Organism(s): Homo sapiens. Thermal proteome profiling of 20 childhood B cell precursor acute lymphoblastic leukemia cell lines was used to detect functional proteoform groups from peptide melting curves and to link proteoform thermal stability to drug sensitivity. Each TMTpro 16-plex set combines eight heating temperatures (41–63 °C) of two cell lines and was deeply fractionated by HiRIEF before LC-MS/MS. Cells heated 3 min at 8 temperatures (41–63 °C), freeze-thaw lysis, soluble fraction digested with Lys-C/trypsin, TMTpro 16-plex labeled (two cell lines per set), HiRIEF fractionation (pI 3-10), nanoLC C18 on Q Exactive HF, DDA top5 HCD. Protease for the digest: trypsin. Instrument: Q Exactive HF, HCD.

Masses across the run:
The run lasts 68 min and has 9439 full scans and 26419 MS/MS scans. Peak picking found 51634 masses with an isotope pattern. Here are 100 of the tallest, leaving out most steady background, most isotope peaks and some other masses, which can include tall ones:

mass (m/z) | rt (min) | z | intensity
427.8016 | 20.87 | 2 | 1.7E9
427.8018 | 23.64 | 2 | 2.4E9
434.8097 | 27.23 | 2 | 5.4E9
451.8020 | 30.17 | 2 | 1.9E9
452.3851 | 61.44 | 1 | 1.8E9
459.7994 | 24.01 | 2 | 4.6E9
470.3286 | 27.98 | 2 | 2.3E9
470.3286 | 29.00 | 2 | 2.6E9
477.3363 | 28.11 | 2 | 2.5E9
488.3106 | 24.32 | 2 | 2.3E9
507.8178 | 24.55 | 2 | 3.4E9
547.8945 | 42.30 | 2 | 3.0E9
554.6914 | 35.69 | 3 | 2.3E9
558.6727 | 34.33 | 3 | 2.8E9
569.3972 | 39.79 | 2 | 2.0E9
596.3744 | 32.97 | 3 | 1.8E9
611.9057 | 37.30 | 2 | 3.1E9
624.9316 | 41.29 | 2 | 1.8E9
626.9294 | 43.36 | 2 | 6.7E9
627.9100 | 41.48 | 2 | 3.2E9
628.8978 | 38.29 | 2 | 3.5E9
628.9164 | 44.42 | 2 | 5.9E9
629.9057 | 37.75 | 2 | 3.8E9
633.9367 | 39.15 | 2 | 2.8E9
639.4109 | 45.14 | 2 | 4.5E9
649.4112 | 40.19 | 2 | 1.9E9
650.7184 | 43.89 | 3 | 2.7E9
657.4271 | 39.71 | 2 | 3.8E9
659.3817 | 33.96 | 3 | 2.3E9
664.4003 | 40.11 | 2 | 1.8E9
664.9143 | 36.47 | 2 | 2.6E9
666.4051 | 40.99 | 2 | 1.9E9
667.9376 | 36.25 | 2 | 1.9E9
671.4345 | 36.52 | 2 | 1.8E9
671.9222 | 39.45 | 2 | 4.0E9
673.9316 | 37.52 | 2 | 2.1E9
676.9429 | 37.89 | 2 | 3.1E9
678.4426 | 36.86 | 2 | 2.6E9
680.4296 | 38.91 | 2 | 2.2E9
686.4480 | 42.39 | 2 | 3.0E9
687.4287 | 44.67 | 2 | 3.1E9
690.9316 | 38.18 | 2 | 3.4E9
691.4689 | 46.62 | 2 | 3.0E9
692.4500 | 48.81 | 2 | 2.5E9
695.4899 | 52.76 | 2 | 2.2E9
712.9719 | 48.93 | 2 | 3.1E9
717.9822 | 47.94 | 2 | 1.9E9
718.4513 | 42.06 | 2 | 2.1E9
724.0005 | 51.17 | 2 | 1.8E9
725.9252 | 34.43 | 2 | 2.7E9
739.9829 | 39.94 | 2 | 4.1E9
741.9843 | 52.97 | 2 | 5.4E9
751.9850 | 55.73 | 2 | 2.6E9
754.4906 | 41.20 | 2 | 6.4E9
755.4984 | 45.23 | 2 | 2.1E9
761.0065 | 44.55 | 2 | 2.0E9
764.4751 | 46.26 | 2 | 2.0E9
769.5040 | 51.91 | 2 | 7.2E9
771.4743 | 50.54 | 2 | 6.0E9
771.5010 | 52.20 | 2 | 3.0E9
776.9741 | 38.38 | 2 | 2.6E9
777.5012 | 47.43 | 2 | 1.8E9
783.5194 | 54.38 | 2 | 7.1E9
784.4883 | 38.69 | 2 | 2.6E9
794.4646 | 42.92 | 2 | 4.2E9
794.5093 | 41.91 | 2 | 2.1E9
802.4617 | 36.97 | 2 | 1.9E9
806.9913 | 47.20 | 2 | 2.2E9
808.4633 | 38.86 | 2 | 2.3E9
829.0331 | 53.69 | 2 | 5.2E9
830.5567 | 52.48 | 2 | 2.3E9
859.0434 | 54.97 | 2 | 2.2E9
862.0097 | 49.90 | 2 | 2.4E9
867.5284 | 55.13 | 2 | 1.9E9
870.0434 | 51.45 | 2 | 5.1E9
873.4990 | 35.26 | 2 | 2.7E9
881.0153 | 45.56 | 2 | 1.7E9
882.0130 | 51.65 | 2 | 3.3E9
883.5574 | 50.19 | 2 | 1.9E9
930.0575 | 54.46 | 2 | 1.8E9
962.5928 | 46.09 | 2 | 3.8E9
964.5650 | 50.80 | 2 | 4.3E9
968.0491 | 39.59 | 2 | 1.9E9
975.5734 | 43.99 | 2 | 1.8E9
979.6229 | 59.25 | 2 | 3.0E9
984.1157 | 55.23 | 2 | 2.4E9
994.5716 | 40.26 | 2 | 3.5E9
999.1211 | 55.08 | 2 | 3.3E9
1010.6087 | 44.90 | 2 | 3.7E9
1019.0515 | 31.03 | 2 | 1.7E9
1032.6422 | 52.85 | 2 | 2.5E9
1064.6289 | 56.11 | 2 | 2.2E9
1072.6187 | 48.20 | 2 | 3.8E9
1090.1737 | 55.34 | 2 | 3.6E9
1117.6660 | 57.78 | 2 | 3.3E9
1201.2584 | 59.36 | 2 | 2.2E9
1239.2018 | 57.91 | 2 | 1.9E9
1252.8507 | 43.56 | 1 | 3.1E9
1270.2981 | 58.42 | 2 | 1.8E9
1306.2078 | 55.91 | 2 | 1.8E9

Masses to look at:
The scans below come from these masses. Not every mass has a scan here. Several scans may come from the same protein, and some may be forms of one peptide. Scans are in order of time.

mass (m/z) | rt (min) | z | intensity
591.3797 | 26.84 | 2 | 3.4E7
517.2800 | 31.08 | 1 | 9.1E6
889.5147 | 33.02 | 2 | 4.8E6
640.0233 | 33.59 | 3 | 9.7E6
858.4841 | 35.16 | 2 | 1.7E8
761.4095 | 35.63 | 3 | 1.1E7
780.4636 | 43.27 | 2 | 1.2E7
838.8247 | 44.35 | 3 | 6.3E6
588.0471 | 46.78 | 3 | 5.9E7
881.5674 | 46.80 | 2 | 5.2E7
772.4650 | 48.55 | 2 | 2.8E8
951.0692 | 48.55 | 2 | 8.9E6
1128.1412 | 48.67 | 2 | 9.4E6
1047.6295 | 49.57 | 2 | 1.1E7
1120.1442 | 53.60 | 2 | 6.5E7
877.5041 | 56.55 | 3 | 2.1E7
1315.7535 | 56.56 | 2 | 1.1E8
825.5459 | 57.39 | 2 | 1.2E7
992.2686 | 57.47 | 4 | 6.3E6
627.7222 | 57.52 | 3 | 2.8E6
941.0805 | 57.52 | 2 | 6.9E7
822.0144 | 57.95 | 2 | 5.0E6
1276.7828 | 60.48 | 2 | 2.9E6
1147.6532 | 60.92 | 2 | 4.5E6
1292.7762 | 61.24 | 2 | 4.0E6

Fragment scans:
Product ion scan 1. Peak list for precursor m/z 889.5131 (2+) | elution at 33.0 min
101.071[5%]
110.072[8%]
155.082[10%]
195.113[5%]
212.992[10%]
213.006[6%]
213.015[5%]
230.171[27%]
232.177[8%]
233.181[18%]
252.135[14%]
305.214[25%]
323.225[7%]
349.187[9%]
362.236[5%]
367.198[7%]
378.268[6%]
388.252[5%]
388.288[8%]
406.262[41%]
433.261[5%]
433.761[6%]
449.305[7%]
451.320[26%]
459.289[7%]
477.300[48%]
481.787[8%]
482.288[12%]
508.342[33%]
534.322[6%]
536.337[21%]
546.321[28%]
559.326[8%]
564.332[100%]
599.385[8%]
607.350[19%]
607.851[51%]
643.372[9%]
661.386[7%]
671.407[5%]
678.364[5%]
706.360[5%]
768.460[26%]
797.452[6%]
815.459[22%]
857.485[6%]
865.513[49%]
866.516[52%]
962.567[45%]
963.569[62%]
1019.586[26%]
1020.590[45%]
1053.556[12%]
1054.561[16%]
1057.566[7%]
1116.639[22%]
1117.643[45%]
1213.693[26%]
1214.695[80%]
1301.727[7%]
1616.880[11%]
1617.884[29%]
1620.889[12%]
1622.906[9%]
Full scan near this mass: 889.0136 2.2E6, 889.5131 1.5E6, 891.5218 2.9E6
ID: (+304.21)-TASPPGPPPYGK(+304.21) with an M+1 precursor
Reliability: 0.99
Protein: Atrophin-1 (ATN1, P54259)
Assignments: 564.332 b3+, 1214.695 y9+ iso1, 963.569 y6+ iso1, 866.516 y5+ iso1, 607.851 y9++ iso1, 865.513 y5+, 477.300 b2+, 1117.643 y8+ iso1, 962.567 y6+, 1020.590 y7+ iso1, 406.262 b1+, 508.342 y2+, 546.321 b3-H2O+, 1019.586 y7+, 768.460 y4+, 1213.693 y9+, 451.320 y1+, 305.214 cleaved tag, 1116.639 y8+, 815.459 b6+, 536.337 a3+, 607.350 y9++, 252.135 internal PPG, 482.288 y6++ iso1, 155.082 internal PG, 643.372 b4-H2O+, 349.187 internal PPGP, 481.787 y6++, 449.305 a2+, 459.289 b2-H2O+, 661.386 b4+, 797.452 b6-H2O+, 378.268 a1+, 195.113 internal PP, 671.407 y3+

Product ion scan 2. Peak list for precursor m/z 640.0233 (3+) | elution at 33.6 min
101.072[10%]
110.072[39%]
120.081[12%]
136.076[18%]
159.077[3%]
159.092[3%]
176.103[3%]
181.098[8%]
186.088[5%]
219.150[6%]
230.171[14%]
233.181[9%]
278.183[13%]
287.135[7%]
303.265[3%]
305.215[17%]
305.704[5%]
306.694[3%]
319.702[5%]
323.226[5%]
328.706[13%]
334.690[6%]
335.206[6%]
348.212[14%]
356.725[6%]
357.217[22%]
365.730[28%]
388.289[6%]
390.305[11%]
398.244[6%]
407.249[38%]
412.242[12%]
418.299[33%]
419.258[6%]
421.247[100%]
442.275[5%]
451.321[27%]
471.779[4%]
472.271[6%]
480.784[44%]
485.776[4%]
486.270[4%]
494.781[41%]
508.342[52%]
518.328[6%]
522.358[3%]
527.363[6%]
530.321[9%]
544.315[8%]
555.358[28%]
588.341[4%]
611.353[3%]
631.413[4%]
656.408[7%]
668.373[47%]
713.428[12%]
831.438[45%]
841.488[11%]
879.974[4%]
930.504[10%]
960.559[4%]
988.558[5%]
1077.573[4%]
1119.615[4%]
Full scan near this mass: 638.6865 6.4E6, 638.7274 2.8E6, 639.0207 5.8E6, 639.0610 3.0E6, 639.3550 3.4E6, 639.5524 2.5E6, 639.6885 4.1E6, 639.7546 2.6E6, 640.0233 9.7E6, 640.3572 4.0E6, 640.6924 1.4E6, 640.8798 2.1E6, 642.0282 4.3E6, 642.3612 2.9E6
ID: (+304.21)-IHTGQFVYC(+57.02)GK(+304.21)
Reliability: 0.99
Protein: Large ribosomal subunit protein uL2 (RPL8, P62917)
Assignments: 421.247 b5++, 508.342 y2+, 668.373 y3+, 831.438 y4+, 494.781 b6++, 110.072 imm(H), 418.299 b1+, 555.358 b2+, 451.321 y1+, 357.217 b4++, 136.076 imm(Y), 305.215 cleaved tag, 348.212 b4-H2O++, 278.183 b2++, 328.706 b3++, 120.081 imm(F), 412.242 b5-H2O++, 713.428 b4+, 841.488 b5+, 390.305 a1+, 101.072 imm(Q), 930.504 y5+, 544.315 b7++, 287.135 internal TGQ, 656.408 b3+, 334.690 y3++, 527.363 a2+, 319.702 b3-H2O++, 988.558 b6+, 186.088 internal GQ, 960.559 a6+, 1077.573 y6+, 485.776 b6-H2O++, 486.270 b6-NH3++, 159.077 internal TG

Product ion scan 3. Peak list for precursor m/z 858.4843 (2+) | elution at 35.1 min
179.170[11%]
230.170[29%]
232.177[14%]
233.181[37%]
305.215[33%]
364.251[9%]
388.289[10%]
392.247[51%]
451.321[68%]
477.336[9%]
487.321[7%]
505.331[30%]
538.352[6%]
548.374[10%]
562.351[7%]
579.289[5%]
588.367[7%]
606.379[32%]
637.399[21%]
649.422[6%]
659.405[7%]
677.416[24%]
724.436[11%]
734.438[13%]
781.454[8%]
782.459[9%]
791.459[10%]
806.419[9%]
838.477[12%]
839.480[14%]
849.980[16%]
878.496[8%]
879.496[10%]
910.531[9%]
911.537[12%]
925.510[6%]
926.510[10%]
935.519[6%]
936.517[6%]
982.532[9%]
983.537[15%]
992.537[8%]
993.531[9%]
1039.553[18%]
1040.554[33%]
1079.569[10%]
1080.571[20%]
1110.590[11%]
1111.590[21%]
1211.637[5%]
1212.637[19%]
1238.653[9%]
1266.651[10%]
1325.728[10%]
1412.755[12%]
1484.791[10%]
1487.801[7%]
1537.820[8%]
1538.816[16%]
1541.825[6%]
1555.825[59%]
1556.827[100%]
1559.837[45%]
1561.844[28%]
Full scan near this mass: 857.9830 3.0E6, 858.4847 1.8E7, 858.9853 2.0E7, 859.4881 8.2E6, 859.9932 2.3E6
ID: (+304.21)-SLTAGGSGGSWK(+304.21)
Reliability: 0.99
Protein: Acylamino-acid-releasing enzyme (APEH, P13798)
Assignments: 451.321 y1+, 392.247 b1+, 305.215 cleaved tag, 606.379 b3+, 505.331 b2+, 677.416 b4+, 637.399 y2+, 1039.553 y8+, 734.438 b5+, 838.477 y5+, 1110.590 y9+, 724.436 y3+, 791.459 b6+, 1079.569 b10+, 364.251 a1+, 982.532 y7+, 477.336 a2+, 781.454 y4+, 992.537 b9+, 878.496 b7+, 659.405 b4-H2O+, 588.367 b3-H2O+, 487.321 b2-H2O+, 649.422 a4+, 936.517 b8+ iso1, 935.519 b8+, 925.510 y6+, 1211.637 y10+

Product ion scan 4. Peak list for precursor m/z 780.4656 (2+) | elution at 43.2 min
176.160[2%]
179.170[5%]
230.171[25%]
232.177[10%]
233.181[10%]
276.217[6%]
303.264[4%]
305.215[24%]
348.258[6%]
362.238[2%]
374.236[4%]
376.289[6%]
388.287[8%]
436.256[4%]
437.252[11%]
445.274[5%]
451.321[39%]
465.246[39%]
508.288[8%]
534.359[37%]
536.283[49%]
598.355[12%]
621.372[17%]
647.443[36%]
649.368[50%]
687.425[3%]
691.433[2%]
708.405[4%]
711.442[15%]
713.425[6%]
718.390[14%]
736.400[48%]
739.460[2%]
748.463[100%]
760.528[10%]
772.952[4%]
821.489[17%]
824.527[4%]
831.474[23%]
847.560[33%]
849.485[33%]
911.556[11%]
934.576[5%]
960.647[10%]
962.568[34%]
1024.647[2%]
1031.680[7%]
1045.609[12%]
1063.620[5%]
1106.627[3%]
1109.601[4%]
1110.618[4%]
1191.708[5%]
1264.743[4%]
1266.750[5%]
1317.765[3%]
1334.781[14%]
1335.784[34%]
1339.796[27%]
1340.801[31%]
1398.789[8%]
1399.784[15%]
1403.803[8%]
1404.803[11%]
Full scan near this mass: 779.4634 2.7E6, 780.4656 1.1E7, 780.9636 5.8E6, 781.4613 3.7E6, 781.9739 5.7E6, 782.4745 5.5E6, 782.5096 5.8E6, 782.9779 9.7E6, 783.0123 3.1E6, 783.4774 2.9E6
ID: (+304.21)-C(+57.02)AISILM(+15.99)K(+304.21)
Reliability: 0.99
Protein: L-lactate dehydrogenase A chain (LDHA, P00338)
Assignments: 748.463 p-CH4SO++, 649.368 b3+, 536.283 b2+, 736.400 b4+, 465.246 b1+, 451.321 y1+, 534.359 y2-CH4SO+, 647.443 y3-CH4SO+, 962.568 b6+, 849.485 b5+, 847.560 y5-CH4SO+, 305.215 cleaved tag, 831.474 b5-H2O+, 821.489 a5+, 621.372 a3+, 711.442 y3+, 718.390 b4-H2O+, 598.355 y2+, 1045.609 b7-CH4SO+, 437.252 a1+, 911.556 y5+, 760.528 y4-CH4SO+, 960.647 y6-CH4SO+, 508.288 a2+, 1031.680 y7-CH4SO+, 934.576 a6+, 708.405 a4+, 824.527 y4+, 1109.601 b7+, 1024.647 y6+

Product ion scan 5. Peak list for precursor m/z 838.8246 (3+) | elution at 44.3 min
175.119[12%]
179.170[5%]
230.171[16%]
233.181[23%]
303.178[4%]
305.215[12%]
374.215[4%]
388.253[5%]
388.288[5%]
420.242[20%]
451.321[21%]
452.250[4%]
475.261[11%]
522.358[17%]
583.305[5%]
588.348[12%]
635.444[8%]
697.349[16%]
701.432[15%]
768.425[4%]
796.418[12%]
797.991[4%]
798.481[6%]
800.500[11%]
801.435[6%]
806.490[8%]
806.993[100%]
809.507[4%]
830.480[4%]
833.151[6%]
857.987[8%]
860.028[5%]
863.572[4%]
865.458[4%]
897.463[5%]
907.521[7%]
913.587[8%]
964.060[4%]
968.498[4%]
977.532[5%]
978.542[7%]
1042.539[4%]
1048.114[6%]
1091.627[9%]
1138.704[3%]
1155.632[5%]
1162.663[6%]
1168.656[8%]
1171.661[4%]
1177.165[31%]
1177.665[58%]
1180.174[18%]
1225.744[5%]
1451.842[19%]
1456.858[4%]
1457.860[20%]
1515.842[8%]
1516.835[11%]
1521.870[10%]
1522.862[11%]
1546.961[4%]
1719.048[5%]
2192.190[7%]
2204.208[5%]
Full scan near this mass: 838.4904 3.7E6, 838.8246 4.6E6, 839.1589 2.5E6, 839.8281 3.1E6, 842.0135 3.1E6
ID: (+304.21)-DYNVTANSK(+304.21)LVIITAGAR
Reliability: 0.99
Protein: L-lactate dehydrogenase A chain (LDHA, P00338)
Assignments: 420.242 b1+, 697.349 b3+, 701.432 y7+, 588.348 y6+, 305.215 cleaved tag, 796.418 b4+, 175.119 y1+, 800.500 y8+, 475.261 y5+, 913.587 y9+, 857.987 b10++, 907.521 b11++, 1048.114 y17++, 833.151 p-NH3+++, 897.463 b5+, 583.305 b2+, 1719.048 y14+, 860.028 y14++, 1546.961 y12+, 303.178 y3+, 374.215 y4+, 768.425 a4+, 964.060 b12++, 809.507 y13++, 968.498 b6+

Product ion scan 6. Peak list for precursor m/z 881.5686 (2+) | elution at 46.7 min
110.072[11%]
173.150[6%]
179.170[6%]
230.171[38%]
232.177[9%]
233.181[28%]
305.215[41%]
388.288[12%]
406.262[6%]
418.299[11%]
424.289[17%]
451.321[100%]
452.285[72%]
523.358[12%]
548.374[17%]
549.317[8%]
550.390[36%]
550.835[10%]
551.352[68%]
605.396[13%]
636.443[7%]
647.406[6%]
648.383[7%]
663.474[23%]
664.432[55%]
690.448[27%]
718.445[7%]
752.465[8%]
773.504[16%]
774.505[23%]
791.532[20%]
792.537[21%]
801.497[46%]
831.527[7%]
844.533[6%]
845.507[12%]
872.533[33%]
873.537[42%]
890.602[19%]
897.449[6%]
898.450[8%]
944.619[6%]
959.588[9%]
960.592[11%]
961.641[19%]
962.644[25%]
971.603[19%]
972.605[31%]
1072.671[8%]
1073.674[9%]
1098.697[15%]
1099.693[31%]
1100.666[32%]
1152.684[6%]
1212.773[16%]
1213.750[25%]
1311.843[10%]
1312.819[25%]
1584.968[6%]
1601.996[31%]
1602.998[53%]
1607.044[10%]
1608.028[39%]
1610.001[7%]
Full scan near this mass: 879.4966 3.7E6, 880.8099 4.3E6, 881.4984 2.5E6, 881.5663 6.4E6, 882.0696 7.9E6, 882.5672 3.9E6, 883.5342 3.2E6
ID: (+304.21)-FVLHAVQLVK(+304.21)
Reliability: 0.99
Protein: Tripeptidyl-peptidase 2 (TPP2, P29144)
Assignments: 451.321 y1+, 452.285 b1+, 551.352 b2+, 664.432 b3+, 801.497 b4+, 305.215 cleaved tag, 550.390 y2+, 872.533 b5+, 663.474 y3+, 774.505 y4-NH3+, 792.537 y4+ iso1, 791.532 y4+, 971.603 b6+, 890.602 y5+, 961.641 y6+, 424.289 a1+, 773.504 a4+, 1098.697 y7+, 523.358 a2+, 110.072 imm(H), 636.443 a3+, 944.619 y6-NH3+, 647.406 b9-H2O++, 844.533 a5+

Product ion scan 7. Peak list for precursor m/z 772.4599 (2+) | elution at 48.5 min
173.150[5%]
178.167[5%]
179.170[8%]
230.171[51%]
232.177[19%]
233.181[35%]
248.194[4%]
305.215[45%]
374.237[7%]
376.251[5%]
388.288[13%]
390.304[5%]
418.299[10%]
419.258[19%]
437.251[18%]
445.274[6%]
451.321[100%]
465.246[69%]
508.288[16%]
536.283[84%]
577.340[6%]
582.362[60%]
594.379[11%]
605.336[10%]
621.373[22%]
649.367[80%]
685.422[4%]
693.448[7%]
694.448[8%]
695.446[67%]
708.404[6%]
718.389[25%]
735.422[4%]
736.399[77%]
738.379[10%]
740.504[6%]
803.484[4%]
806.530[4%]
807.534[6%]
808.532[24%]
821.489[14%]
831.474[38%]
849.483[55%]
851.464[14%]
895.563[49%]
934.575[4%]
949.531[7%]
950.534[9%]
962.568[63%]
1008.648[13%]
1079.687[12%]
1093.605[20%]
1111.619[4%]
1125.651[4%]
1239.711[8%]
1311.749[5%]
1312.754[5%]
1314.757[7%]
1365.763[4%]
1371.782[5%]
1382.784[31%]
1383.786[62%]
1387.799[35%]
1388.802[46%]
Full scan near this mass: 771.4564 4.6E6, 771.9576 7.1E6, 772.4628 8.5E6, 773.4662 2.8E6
Against scan 4, this peptide measures about 16.01 Da lighter. Recurring here: that scan's b1+, b2+, b3+, b4+, b5+, b6+ and y1+. Moved by the same mass: scan 4's b7+ to 1093.605, y3+ to 695.446, y4+ to 808.532, y5+ to 895.563, y6+ to 1008.648.
ID: (+304.21)-C(+57.02)AISILMK(+304.21)
Reliability: 0.90
Protein: L-lactate dehydrogenase A chain (LDHA, P00338)
Assignments: 451.321 y1+, 536.283 b2+, 649.367 b3+, 736.399 b4+, 465.246 b1+, 695.446 y3+, 962.568 b6+, 582.362 y2+, 849.483 b5+, 895.563 y5+, 305.215 cleaved tag, 831.474 b5-H2O+, 718.389 b4-H2O+, 808.532 y4+, 621.373 a3+, 1093.605 b7+, 437.251 a1+, 508.288 a2+, 821.489 a5+, 1008.648 y6+, 1079.687 y7+, 708.404 a4+, 934.575 a6+

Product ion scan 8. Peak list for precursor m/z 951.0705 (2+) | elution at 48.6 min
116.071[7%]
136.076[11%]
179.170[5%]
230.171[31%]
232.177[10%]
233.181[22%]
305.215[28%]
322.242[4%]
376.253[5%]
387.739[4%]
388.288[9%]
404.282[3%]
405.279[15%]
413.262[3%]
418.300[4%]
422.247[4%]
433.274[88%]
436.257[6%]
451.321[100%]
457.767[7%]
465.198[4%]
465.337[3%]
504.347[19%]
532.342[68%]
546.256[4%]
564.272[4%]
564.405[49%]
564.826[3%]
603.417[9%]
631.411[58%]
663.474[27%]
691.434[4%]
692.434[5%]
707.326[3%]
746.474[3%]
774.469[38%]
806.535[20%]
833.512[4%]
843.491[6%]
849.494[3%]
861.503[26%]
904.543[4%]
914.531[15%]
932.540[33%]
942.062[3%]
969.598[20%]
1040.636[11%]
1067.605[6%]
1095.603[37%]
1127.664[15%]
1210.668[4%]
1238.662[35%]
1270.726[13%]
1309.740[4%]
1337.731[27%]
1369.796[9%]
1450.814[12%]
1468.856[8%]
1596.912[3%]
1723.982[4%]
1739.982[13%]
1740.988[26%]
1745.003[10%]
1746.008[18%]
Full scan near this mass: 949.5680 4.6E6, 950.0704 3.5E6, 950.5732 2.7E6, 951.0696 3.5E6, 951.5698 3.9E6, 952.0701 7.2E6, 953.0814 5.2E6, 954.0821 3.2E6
ID: (+304.21)-QVVE(+14.02)SAYE(+14.02)VIK(+304.21)
Reliability: 0.90
Protein: L-lactate dehydrogenase A chain (LDHA, P00338)
Assignments: 451.321 y1+, 433.274 b1+, 532.342 b2+, 631.411 b3+, 564.405 y2+, 774.469 b4+, 1095.603 b7+, 1238.662 b8+, 932.540 b6+, 305.215 cleaved tag, 1337.731 b9+, 663.474 y3+, 861.503 b5+, 806.535 y4+, 969.598 y5+, 504.347 a2+, 405.279 a1+, 914.531 b6-H2O+, 1127.664 y7+, 1270.726 y8+, 1450.814 b10+, 136.076 imm(Y), 1040.636 y6+, 1369.796 y9+, 603.417 a3+, 1468.856 y10+, 843.491 b5-H2O+, 1067.605 a7+, 1210.668 a8+, 904.543 a6+, 1309.740 a9+, 833.512 a5+, 465.198 internal E(+14.02)SAY, 746.474 a4+, 942.062 p-H2O++

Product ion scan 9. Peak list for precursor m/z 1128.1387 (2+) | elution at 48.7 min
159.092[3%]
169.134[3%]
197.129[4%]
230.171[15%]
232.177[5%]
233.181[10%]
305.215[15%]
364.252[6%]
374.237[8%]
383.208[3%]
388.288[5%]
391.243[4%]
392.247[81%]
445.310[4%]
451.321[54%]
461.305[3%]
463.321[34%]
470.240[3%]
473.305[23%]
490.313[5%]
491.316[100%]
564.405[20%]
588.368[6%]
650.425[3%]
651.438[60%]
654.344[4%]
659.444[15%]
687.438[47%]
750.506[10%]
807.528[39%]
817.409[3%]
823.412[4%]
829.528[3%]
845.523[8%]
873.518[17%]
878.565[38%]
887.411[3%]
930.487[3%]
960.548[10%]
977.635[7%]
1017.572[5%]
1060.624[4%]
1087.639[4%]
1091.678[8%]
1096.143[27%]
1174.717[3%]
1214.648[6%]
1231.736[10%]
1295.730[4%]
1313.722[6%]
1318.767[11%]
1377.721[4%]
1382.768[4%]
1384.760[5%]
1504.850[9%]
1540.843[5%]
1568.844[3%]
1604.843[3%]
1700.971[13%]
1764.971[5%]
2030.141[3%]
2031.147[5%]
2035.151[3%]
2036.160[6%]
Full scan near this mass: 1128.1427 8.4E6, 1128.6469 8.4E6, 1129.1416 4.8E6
ID: (+304.21)-SVPVWSGM(+15.99)NVAGVSLK(+304.21)
Reliability: 0.99
Protein: L-lactate dehydrogenase A chain (LDHA, P00338)
Assignments: 491.316 b2+, 392.247 b1+, 651.438 y3+, 451.321 y1+, 687.438 b4+, 807.528 y5+, 878.565 y6+, 463.321 a2+, 1096.143 p-CH4SO++, 473.305 b2-H2O+, 564.405 y2+, 873.518 b5+, 659.444 a4+, 305.215 cleaved tag, 1700.971 y14-CH4SO+, 1318.767 y11-CH4SO+, 750.506 y4+, 960.548 b6+, 1231.736 y10-CH4SO+, 1504.850 y12-CH4SO+, 1091.678 y8+, 845.523 a5+, 977.635 y7+, 364.252 a1+, 588.368 b3+, 1214.648 b9-CH4SO+, 1313.722 b10-CH4SO+, 1764.971 y14+, 1384.760 b11-CH4SO+, 1540.843 b13-CH4SO+, 1017.572 b7+, 197.129 internal VP, 1382.768 y11+, 1377.721 b10+, 1295.730 y10+, 1568.844 y12+, 383.208 internal PVW, 470.240 internal PVWS, 169.134 internal VP-CO, 1604.843 b13+, 159.092 imm(W), 1174.717 y9-CH4SO+

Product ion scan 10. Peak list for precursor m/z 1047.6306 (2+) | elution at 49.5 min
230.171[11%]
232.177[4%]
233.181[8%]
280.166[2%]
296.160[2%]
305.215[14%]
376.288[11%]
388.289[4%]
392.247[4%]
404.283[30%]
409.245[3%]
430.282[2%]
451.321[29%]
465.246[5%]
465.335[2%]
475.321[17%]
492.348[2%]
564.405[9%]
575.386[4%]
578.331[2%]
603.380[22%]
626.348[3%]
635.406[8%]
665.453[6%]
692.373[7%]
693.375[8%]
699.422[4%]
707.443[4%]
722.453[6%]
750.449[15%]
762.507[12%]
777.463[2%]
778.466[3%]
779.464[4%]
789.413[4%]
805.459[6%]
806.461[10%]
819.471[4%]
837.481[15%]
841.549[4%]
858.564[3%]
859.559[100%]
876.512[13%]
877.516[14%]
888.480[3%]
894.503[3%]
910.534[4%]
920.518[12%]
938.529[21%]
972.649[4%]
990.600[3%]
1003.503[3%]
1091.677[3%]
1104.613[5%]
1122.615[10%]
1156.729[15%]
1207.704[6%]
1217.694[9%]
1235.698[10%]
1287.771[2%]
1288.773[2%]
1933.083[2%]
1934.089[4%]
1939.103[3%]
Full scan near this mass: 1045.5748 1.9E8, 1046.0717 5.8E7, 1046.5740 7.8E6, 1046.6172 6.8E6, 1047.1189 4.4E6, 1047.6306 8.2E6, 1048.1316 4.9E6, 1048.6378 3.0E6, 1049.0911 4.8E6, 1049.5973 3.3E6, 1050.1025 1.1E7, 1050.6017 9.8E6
ID: (+304.21)-VAQFSTPSLPPTLK(+304.21)
Reliability: 0.99
Protein: Acylamino-acid-releasing enzyme (APEH, P13798)
Assignments: 859.559 y5+, 404.283 b1+, 451.321 y1+, 603.380 b3+, 938.529 b6+, 475.321 b2+, 750.449 b4+, 1156.729 y8+, 837.481 b5+, 305.215 cleaved tag, 762.507 y4+, 920.518 b6-H2O+, 376.288 a1+, 1235.698 b9+, 1122.615 b8+, 564.405 y2+, 1217.694 b9-H2O+, 665.453 y3+, 1207.704 a9+, 722.453 a4+, 1104.613 b8-H2O+, 910.534 a6+, 819.471 b5-H2O+, 841.549 y5-H2O+, 972.649 y6+, 575.386 a3+, 409.245 internal LPPT, 296.160 internal PPT

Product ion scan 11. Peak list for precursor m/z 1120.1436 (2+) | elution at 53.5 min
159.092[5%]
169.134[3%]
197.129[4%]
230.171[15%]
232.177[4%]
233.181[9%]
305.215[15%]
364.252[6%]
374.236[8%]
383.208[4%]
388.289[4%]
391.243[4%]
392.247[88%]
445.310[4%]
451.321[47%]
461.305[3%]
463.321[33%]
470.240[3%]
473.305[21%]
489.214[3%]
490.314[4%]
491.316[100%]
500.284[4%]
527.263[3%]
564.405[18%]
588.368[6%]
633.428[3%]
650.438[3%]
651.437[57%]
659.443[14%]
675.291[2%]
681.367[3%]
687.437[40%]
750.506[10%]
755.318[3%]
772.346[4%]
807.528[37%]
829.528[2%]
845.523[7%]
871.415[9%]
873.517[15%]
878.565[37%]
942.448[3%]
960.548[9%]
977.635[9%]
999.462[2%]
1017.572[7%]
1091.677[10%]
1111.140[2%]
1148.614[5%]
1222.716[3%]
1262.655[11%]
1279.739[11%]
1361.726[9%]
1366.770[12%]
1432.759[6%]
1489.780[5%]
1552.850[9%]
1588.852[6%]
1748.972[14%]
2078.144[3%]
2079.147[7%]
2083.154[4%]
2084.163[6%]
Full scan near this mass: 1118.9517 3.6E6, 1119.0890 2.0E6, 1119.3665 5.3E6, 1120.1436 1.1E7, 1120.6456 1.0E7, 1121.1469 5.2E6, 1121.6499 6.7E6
Relative to scan 9, this peptide measures about 15.99 Da lighter. The peaks in common include that scan's y1+, y2+, y3+, y4+, y5+, y6+, y7+ and y8+. Shifted by that mass: scan 9's b10+ to 1361.726, b13+ to 1588.852, y10+ to 1279.739, y11+ to 1366.770, y12+ to 1552.850.
ID: (+304.21)-SVPVWSGMNVAGVSLK(+304.21)
Reliability: 0.99
Protein: L-lactate dehydrogenase A chain (LDHA, P00338)
Assignments: 491.316 b2+, 392.247 b1+, 651.437 y3+, 451.321 y1+, 687.437 b4+, 878.565 y6+, 807.528 y5+, 463.321 a2+, 473.305 b2-H2O+, 564.405 y2+, 873.517 b5+, 305.215 cleaved tag, 659.443 a4+, 1748.972 y14+, 1366.770 y11+, 1262.655 b9+, 1279.739 y10+, 750.506 y4+, 1091.677 y8+, 977.635 y7+, 1361.726 b10+, 1552.850 y12+, 960.548 b6+, 845.523 a5+, 1017.572 b7+, 1588.852 b13+, 364.252 a1+, 588.368 b3+, 1432.759 b11+, 1148.614 b8+, 1489.780 b12+, 159.092 imm(W), 197.129 internal VP, 383.208 internal PVW, 169.134 internal VP-CO, 470.240 internal PVWS, 527.263 internal PVWSG, 1222.716 y9+, 633.428 y3-H2O+, 1111.140 p-H2O++

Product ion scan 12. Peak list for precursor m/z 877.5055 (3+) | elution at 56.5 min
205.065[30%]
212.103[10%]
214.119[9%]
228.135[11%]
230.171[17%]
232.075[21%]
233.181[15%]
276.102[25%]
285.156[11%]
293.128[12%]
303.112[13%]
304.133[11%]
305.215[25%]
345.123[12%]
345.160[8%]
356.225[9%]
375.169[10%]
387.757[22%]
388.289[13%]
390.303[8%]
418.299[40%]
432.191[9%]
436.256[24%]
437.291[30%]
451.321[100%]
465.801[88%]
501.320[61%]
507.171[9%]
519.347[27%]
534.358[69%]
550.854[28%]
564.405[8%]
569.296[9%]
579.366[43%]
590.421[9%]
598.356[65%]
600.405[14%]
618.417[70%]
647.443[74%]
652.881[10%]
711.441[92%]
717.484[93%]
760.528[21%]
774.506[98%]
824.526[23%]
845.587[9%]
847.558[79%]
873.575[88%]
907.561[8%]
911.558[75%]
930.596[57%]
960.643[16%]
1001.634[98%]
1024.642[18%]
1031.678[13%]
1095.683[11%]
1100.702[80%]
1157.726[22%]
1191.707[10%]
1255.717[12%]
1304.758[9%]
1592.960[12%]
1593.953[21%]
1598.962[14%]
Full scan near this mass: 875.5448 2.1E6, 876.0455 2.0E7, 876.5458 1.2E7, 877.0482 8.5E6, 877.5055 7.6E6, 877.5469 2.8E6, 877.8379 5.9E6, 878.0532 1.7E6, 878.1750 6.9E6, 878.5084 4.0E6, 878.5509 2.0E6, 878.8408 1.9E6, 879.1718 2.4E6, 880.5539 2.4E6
Relative to scan 4, the neutral mass is about 1070.58 Da heavier. Shared peaks include scan 4's y1+, y2+, y3+, y4+, y5+ and y6+.
ID: (+304.21)-ITVVGVGAVGM(+15.99)AC(+57.02)AISILM(+15.99)K(+304.21)
Reliability: 0.99
Protein: L-lactate dehydrogenase A chain (LDHA, P00338)
Assignments: 451.321 y1+, 774.506 b5+, 1001.634 b8+, 717.484 b4+, 711.441 y3+, 873.575 b6+, 1100.702 b9+, 847.558 y5-CH4SO+, 911.558 y5+, 647.443 y3-CH4SO+, 618.417 b3+, 534.358 y2-CH4SO+, 598.356 y2+, 930.596 b7+, 418.299 b1+, 205.065 internal GM(+15.99), 519.347 b2+, 305.215 cleaved tag, 276.102 internal GM(+15.99)A, 824.526 y4+, 1157.726 b10+, 760.528 y4-CH4SO+, 232.075 internal AC(+57.02), 1024.642 y6+, 960.643 y6-CH4SO+, 600.405 b3-H2O+, 1031.678 y7-CH4SO+, 303.112 internal AC(+57.02)A, 1255.717 y8+, 1095.683 y7+, 304.133 internal VGM(+15.99), 228.135 internal VGA, 285.156 internal GVGA, 1191.707 y8-CH4SO+, 375.169 internal AVGM(+15.99), 1304.758 b11+, 356.225 y3++, 432.191 internal C(+57.02)AIS, 214.119 internal GVG, 590.421 a3+, 345.160 internal C(+57.02)AI, 390.303 a1+

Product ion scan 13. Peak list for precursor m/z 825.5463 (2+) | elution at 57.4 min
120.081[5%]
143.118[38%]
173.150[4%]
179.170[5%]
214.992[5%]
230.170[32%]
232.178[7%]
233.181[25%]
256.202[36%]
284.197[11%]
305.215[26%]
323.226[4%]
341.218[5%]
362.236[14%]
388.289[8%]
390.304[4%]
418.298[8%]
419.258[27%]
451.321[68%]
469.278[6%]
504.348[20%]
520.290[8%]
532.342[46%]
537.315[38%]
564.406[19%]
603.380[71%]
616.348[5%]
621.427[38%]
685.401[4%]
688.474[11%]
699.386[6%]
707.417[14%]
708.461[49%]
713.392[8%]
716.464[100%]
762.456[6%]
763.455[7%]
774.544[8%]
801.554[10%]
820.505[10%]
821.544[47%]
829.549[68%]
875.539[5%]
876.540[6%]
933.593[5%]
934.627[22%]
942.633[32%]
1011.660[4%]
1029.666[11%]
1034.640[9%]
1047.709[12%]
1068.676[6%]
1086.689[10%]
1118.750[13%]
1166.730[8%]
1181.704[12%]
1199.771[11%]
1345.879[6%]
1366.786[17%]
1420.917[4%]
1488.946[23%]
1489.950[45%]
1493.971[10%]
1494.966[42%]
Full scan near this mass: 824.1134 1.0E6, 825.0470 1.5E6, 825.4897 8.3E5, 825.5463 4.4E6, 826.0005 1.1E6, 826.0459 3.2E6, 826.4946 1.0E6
ID: (+304.21)-GGIALILSGLK(+304.21)
Reliability: 0.99
Protein: Tripeptidyl-peptidase 2 (TPP2, P29144)
Assignments: 716.464 b5+, 603.380 b4+, 451.321 y1+, 829.549 b6+, 708.461 y4+, 821.544 y5+, 532.342 b3+, 621.427 y3+, 942.633 b7+, 419.258 b2+, 305.215 cleaved tag, 934.627 y6+, 504.348 a3+, 564.406 y2+, 362.236 b1+, 1118.750 y8+, 1047.709 y7+, 1199.771 b10+, 1029.666 b8+, 688.474 a5+, 1086.689 b9+, 801.554 a6+, 1068.676 b9-H2O+, 1011.660 b8-H2O+

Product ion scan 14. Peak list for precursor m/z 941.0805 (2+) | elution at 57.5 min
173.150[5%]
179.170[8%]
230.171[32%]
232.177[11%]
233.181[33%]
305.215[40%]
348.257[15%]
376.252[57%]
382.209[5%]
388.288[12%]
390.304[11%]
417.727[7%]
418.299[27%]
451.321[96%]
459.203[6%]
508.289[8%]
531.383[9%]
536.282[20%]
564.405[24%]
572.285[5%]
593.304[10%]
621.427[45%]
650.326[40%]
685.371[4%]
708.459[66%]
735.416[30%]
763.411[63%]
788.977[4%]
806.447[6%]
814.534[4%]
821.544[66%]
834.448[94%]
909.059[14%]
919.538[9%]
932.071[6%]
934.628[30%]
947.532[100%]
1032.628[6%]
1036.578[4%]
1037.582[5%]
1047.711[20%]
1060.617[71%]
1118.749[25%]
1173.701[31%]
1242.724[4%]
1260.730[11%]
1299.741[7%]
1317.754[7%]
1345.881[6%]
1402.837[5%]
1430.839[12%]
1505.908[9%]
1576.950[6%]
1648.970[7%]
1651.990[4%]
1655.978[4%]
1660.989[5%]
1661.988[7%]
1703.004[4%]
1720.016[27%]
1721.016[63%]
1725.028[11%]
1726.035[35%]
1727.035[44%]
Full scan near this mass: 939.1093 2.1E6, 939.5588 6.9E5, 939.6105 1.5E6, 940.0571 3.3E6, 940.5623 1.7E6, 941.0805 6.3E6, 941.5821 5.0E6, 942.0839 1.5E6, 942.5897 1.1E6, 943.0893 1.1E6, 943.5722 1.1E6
Compared with scan 13, the neutral mass is about 231.07 Da heavier. The peaks in common include scan 13's y1+, y2+, y3+, y4+, y5+, y6+, y7+ and y8+. Shifted by that mass: that scan's b1+ to 593.304 (b3+ here), b2+ to 650.326 (b4+ here), b3+ to 763.411 (b5+ here), b4+ to 834.448 (b6+ here), b5+ to 947.532 (b7+ here).
ID: (+304.21)-AC(+57.02)GGIALILSGLK(+304.21)
Reliability: 0.99
Protein: Tripeptidyl-peptidase 2 (TPP2, P29144)
Assignments: 947.532 b7+, 451.321 y1+, 834.448 b6+, 1060.617 b8+, 708.459 y4+, 821.544 y5+, 763.411 b5+, 376.252 b1+, 621.427 y3+, 650.326 b4+, 305.215 cleaved tag, 1173.701 b9+, 735.416 a5+, 934.628 y6+, 1118.749 y8+, 564.405 y2+, 1047.711 y7+, 536.282 b2+, 348.257 a1+, 1430.839 b12+, 1260.730 b10+, 593.304 b3+, 1505.908 y12+, 919.538 a7+, 508.289 a2+, 1317.754 b11+, 1299.741 b11-H2O+, 932.071 p-H2O++, 1032.628 a8+, 1345.881 y11+, 1402.837 a12+, 1242.724 b10-H2O+

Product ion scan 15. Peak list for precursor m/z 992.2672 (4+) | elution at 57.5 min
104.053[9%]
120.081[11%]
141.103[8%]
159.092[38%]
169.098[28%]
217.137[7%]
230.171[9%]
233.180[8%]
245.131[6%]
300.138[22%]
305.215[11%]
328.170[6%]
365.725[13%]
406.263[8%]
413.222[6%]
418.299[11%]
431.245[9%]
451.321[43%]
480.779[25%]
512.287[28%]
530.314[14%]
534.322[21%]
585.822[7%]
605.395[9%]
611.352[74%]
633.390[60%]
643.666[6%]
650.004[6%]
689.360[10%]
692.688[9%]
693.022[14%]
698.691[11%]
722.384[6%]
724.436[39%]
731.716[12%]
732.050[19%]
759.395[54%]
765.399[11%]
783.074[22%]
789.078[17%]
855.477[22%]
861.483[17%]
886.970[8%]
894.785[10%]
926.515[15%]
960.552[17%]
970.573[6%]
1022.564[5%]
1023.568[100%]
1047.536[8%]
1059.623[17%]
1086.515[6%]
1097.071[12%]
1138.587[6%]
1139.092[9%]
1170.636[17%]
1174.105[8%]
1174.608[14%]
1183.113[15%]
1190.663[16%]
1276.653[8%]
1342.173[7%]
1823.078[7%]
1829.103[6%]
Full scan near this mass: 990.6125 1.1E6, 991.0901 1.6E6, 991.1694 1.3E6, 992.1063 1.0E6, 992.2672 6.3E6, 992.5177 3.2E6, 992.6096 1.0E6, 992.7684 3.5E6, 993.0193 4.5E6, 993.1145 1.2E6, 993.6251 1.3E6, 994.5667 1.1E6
ID: (+304.21)-TQVPMVVMPHGGPHSSFVTAWMLFPAMLC(+57.02)K(+304.21) with an M+1 precursor
Reliability: 0.99
Protein: Acylamino-acid-releasing enzyme (APEH, P13798)
Assignments: 1023.568 y6+, 611.352 y2+, 633.390 b3+, 451.321 y1+, 724.436 y3+, 159.092 imm(W), 169.098 internal PA, 512.287 y6++, 855.477 y4+, 300.138 internal PAM, 534.322 b2+, 732.050 b18+++ iso1, 1170.636 y7+, 861.483 b5+, 960.552 b6+, 789.078 b20+++, 1059.623 b7+, 1190.663 b8+, 926.515 y5+, 1183.113 b20++, 1174.608 b20-NH3++, 1097.071 b18++, 731.716 b18+++, 305.215 cleaved tag, 698.691 b17+++, 120.081 imm(F), 765.399 b19+++, 894.785 b22+++, 1139.092 b19-H2O++ iso1, 104.053 imm(M), 605.395 a3+, 141.103 internal PA-CO, 1174.105 b20-H2O++, 886.970 b14++, 1047.536 b17++, 406.263 b1+, 585.822 y7++, 217.137 internal ML-CO, 328.170 internal VPM, 413.222 internal PAML, 1138.587 b19-H2O++, 245.131 internal ML

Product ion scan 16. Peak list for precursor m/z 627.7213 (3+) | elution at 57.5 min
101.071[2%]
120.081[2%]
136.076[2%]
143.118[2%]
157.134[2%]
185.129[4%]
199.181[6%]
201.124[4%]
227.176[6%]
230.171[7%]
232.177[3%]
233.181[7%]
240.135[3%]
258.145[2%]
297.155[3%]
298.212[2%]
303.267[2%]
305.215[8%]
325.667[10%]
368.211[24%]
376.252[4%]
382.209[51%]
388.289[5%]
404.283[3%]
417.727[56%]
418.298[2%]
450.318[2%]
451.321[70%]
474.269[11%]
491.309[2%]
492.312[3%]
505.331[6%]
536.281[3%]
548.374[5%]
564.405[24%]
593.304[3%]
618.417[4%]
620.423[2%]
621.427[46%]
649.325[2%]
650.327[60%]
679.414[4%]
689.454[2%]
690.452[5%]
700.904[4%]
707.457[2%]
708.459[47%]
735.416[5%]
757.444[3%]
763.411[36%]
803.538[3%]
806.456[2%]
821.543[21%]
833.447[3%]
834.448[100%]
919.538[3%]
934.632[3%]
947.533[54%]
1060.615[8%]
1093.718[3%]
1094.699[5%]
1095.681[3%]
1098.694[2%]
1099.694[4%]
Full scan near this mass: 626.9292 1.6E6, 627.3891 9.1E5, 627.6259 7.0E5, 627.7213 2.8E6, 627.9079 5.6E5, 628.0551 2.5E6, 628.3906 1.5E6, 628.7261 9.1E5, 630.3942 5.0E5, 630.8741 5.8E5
The same neutral mass as scan 14, in a different charge state and at about the same time. The peaks in common include scan 14's b7+, b8+, y1+, y2+, y3+, y4+, y5+ and y6+.
ID: (+304.21)-AC(+57.02)GGIALILSGLK(+304.21)
Reliability: 0.99
Protein: Tripeptidyl-peptidase 2 (TPP2, P29144)
Assignments: 834.448 b6+, 451.321 y1+, 650.327 b4+, 947.533 b7+, 708.459 y4+, 621.427 y3+, 763.411 b5+, 564.405 y2+, 821.543 y5+, 305.215 cleaved tag, 1060.615 b8+, 199.181 internal LI-CO, 227.176 internal LI, 735.416 a5+, 690.452 y4-H2O+, 185.129 internal IA, 376.252 b1+, 201.124 internal LS, 593.304 b3+, 919.538 a7+, 803.538 y5-H2O+, 934.632 y6+, 536.281 b2+, 240.135 internal LSG-H2O, 806.456 a6+, 157.134 internal IA-CO, 258.145 internal LSG, 298.212 internal IAL

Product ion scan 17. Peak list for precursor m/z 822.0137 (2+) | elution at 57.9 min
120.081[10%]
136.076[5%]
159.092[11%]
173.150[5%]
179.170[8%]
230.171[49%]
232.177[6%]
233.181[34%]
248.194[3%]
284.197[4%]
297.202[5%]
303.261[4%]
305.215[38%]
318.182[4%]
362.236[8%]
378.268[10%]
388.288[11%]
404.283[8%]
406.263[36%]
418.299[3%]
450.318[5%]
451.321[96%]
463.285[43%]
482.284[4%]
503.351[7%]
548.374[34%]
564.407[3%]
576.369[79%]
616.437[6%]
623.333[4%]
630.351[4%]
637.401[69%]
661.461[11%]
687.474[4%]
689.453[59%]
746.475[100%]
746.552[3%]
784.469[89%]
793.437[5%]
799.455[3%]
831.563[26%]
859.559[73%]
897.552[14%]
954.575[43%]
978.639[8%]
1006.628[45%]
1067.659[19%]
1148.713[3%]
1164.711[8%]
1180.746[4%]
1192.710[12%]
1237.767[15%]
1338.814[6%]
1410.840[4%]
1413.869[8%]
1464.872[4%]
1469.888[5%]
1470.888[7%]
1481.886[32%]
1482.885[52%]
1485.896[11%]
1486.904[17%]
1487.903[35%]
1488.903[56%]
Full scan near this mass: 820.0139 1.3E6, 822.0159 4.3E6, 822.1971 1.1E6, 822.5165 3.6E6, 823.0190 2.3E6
ID: (+304.21)-TGLLGIFWK(+304.21)
Reliability: 0.99
Protein: Protein kish-A (TMEM167A, Q8TBQ9)
Assignments: 746.475 b5+, 451.321 y1+, 784.469 y3+, 576.369 b3+, 859.559 b6+, 637.401 y2+, 689.453 b4+, 1006.628 b7+, 954.575 y5+, 463.285 b2+, 305.215 cleaved tag, 406.263 b1+, 548.374 a3+, 831.563 a6+, 1067.659 y6+, 1237.767 y8+, 897.552 y4+, 1192.710 b8+, 661.461 a4+, 159.092 imm(W), 378.268 a1+, 120.081 imm(F), 978.639 a7+, 1164.711 a8+, 284.197 internal GLL, 1180.746 y7+, 318.182 internal GIF

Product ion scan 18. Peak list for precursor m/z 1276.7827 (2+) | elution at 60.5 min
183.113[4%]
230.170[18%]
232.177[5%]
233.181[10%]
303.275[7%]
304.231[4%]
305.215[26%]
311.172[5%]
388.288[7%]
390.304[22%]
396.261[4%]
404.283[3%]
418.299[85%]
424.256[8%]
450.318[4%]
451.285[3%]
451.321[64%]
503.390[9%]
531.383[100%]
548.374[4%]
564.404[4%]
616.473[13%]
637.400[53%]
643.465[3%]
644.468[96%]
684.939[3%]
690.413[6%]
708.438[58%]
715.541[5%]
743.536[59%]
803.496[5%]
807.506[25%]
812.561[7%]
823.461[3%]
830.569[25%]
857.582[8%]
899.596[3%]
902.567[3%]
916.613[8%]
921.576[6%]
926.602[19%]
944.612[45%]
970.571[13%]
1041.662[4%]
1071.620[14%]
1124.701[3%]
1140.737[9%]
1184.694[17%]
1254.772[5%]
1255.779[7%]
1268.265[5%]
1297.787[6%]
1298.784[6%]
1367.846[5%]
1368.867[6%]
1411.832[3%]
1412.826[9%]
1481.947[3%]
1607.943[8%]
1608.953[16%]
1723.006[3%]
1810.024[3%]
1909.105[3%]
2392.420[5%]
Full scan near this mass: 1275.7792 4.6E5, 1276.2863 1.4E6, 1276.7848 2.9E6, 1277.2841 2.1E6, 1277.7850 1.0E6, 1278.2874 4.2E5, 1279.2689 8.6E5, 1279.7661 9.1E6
ID: (+304.21)-LLIVSNPVDILTYVAWK(+304.21)
Reliability: 0.85
Protein: L-lactate dehydrogenase A chain (LDHA, P00338) (or a close relative)
Assignments: 531.383 b2+, 644.468 b3+, 418.299 b1+, 451.321 y1+, 743.536 b4+, 708.438 y3+, 637.400 y2+, 944.612 b6+, 305.215 cleaved tag, 807.506 y4+, 830.569 b5+, 390.304 a1+, 926.602 b6-H2O+, 1184.694 y7+, 1071.620 y6+, 616.473 a3+, 970.571 y5+, 1140.737 b8+, 503.390 a2+, 1412.826 y9+, 916.613 a6+, 812.561 b5-H2O+, 1298.784 y8+ iso1, 1297.787 y8+, 1268.265 p-NH3++, 715.541 a4+, 311.172 internal NPV, 1041.662 b7+, 1810.024 y13+

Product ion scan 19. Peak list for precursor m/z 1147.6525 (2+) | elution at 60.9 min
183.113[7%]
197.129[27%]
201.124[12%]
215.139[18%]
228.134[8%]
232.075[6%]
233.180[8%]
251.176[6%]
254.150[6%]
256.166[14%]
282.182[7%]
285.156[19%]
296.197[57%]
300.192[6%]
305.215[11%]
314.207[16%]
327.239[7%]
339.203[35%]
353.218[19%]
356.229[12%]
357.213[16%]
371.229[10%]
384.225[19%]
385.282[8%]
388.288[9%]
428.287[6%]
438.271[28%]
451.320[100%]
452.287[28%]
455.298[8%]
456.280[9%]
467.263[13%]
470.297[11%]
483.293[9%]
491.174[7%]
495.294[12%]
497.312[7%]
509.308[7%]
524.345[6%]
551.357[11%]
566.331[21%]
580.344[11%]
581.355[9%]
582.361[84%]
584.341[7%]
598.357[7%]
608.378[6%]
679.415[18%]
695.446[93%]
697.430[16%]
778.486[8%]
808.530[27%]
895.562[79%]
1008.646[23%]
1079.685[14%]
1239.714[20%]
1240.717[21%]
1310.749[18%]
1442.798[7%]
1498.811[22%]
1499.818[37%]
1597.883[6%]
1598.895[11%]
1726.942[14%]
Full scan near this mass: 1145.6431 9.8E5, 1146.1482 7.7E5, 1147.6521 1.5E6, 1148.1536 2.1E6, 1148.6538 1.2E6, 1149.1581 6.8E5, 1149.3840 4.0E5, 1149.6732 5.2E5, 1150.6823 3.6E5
Against scan 7, this peptide measures about 750.39 Da heavier. Recurring here: scan 7's y1+, y2+, y3+, y4+, y5+, y6+ and y7+.
ID: ITVVGVGAVGMAC(+57.02)AISILMK(+304.21)
Reliability: 0.99
Protein: L-lactate dehydrogenase A chain (LDHA, P00338)
Assignments: 451.320 y1+, 695.446 y3+, 582.361 y2+, 895.562 y5+, 296.197 b3-H2O+, 1499.818 y11+ iso1, 452.287 b5-H2O+, 197.129 b2-H2O+, 808.530 y4+, 1008.646 y6+, 1498.811 y11+, 1240.717 y8+ iso1, 1239.714 y8+, 285.156 internal GVGA, 215.139 b2+, 1310.749 y9+, 679.415 b8-H2O+, 697.430 b8+, 357.213 internal TVVG, 314.207 b3+, 1079.685 y7+, 256.166 internal VVG, 201.124 internal TV, 1598.895 y12+ iso1, 551.357 b6-H2O+, 470.297 b5+, 305.215 cleaved tag, 228.134 internal VGA, 778.486 b9-H2O+, 183.113 internal TV-H2O, 282.182 internal TVV-H2O, 300.192 internal TVV, 232.075 internal AC(+57.02), 1597.883 y12+, 608.378 b7-H2O+

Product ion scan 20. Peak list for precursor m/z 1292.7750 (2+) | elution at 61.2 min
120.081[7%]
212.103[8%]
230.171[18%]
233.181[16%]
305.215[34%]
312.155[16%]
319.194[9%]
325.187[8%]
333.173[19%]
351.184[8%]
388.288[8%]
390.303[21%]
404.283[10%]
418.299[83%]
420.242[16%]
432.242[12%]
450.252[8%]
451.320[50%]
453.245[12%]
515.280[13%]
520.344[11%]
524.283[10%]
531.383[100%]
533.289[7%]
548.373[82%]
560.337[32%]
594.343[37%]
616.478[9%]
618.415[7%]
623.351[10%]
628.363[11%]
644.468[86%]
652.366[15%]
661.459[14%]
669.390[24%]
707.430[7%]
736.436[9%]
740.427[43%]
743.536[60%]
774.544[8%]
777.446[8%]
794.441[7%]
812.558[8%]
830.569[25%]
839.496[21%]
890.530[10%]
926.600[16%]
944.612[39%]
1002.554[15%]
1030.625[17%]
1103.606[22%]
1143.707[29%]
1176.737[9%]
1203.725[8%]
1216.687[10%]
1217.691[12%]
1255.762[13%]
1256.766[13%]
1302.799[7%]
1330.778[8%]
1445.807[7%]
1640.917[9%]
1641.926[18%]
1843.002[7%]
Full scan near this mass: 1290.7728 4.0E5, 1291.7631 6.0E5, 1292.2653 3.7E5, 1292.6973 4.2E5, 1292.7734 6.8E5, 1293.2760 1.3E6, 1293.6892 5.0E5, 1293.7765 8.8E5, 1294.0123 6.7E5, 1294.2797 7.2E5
Compared with scan 18, the neutral mass is about 31.98 Da heavier. The peaks in common include that scan's b1+, b2+, b3+, b4+, b5+, b6+ and y1+. Shifted by that mass: scan 18's y2+ to 669.390, y3+ to 740.427, y4+ to 839.496, y5+ to 1002.554, y6+ to 1103.606.
ID: (+304.21)-LLIVSNPVDILTYVAW(+31.99)K(+304.21)
Reliability: 0.90
Protein: L-lactate dehydrogenase A chain (LDHA, P00338) (or a close relative)
Assignments: 531.383 b2+, 644.468 b3+, 418.299 b1+, 743.536 b4+, 451.320 y1+, 740.427 y3+, 944.612 b6+, 305.215 cleaved tag, 830.569 b5+, 669.390 y2+, 1103.606 y6+, 839.496 y4+, 390.303 a1+, 926.600 b6-H2O+, 312.155 internal PVD, 652.366 y2-NH3+, 1002.554 y5+, 1256.766 b9+ iso1, 1255.762 b9+, 1217.691 y7+ iso1, 1216.687 y7+, 616.478 a3+, 1640.917 y11+, 212.103 internal NP, 812.558 b5-H2O+

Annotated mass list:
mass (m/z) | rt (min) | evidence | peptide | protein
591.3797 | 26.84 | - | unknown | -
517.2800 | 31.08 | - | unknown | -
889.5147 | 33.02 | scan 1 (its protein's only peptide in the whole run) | (+304.21)-TASPPGPPPYGK(+304.21) with an M+1 precursor | ATN1 (rests on one peptide)
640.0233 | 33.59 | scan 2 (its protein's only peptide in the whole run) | (+304.21)-IHTGQFVYC(+57.02)GK(+304.21) | RPL8 (rests on one peptide)
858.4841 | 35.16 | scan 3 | (+304.21)-SLTAGGSGGSWK(+304.21) | APEH
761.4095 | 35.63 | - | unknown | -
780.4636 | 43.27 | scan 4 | (+304.21)-C(+57.02)AISILM(+15.99)K(+304.21) | LDHA
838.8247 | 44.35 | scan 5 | (+304.21)-DYNVTANSK(+304.21)LVIITAGAR | LDHA
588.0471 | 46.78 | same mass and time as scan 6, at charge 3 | (+304.21)-FVLHAVQLVK(+304.21) | TPP2
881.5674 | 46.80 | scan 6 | (+304.21)-FVLHAVQLVK(+304.21) | TPP2
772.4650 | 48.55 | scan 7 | (+304.21)-C(+57.02)AISILMK(+304.21) | LDHA
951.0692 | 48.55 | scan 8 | (+304.21)-QVVE(+14.02)SAYE(+14.02)VIK(+304.21) | LDHA
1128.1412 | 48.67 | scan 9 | (+304.21)-SVPVWSGM(+15.99)NVAGVSLK(+304.21) | LDHA
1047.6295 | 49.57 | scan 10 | (+304.21)-VAQFSTPSLPPTLK(+304.21) | APEH
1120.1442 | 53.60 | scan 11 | (+304.21)-SVPVWSGMNVAGVSLK(+304.21) | LDHA
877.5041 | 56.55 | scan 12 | (+304.21)-ITVVGVGAVGM(+15.99)AC(+57.02)AISILM(+15.99)K(+304.21) | LDHA
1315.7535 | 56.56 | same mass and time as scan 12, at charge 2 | (+304.21)-ITVVGVGAVGM(+15.99)AC(+57.02)AISILM(+15.99)K(+304.21) | LDHA
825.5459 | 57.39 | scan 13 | (+304.21)-GGIALILSGLK(+304.21) | TPP2
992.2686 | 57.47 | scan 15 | (+304.21)-TQVPMVVMPHGGPHSSFVTAWMLFPAMLC(+57.02)K(+304.21) with an M+1 precursor | APEH
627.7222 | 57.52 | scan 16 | (+304.21)-AC(+57.02)GGIALILSGLK(+304.21) | TPP2
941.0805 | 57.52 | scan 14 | (+304.21)-AC(+57.02)GGIALILSGLK(+304.21) | TPP2
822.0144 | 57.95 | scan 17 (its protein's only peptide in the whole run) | (+304.21)-TGLLGIFWK(+304.21) | TMEM167A (rests on one peptide)
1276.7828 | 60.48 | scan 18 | (+304.21)-LLIVSNPVDILTYVAWK(+304.21) | LDHA (or a close relative)
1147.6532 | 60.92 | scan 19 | ITVVGVGAVGMAC(+57.02)AISILMK(+304.21) | LDHA
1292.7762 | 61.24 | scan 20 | (+304.21)-LLIVSNPVDILTYVAW(+31.99)K(+304.21) | LDHA (or a close relative)

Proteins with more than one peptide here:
- Scans 3, 10 and 15: 3 peptides of Acylamino-acid-releasing enzyme (APEH, P13798). These scans cover residues 400-411, 421-434 and 498-527 of its 732 residues.
- Scans 4, 5, 7, 8, 9, 11, 12, 18, 19 and 20: 6 peptides of L-lactate dehydrogenase A chain (LDHA, P00338). These scans cover residues 23-42, 82-99, 133-149, 197-212 and 233-243 of its 332 residues. 1 of the peptides could also come from a close relative.
- Scans 6, 13, 14 and 16: 3 peptides of Tripeptidyl-peptidase 2 (TPP2, P29144). These scans cover residues 455-467 and 688-697 of its 1249 residues.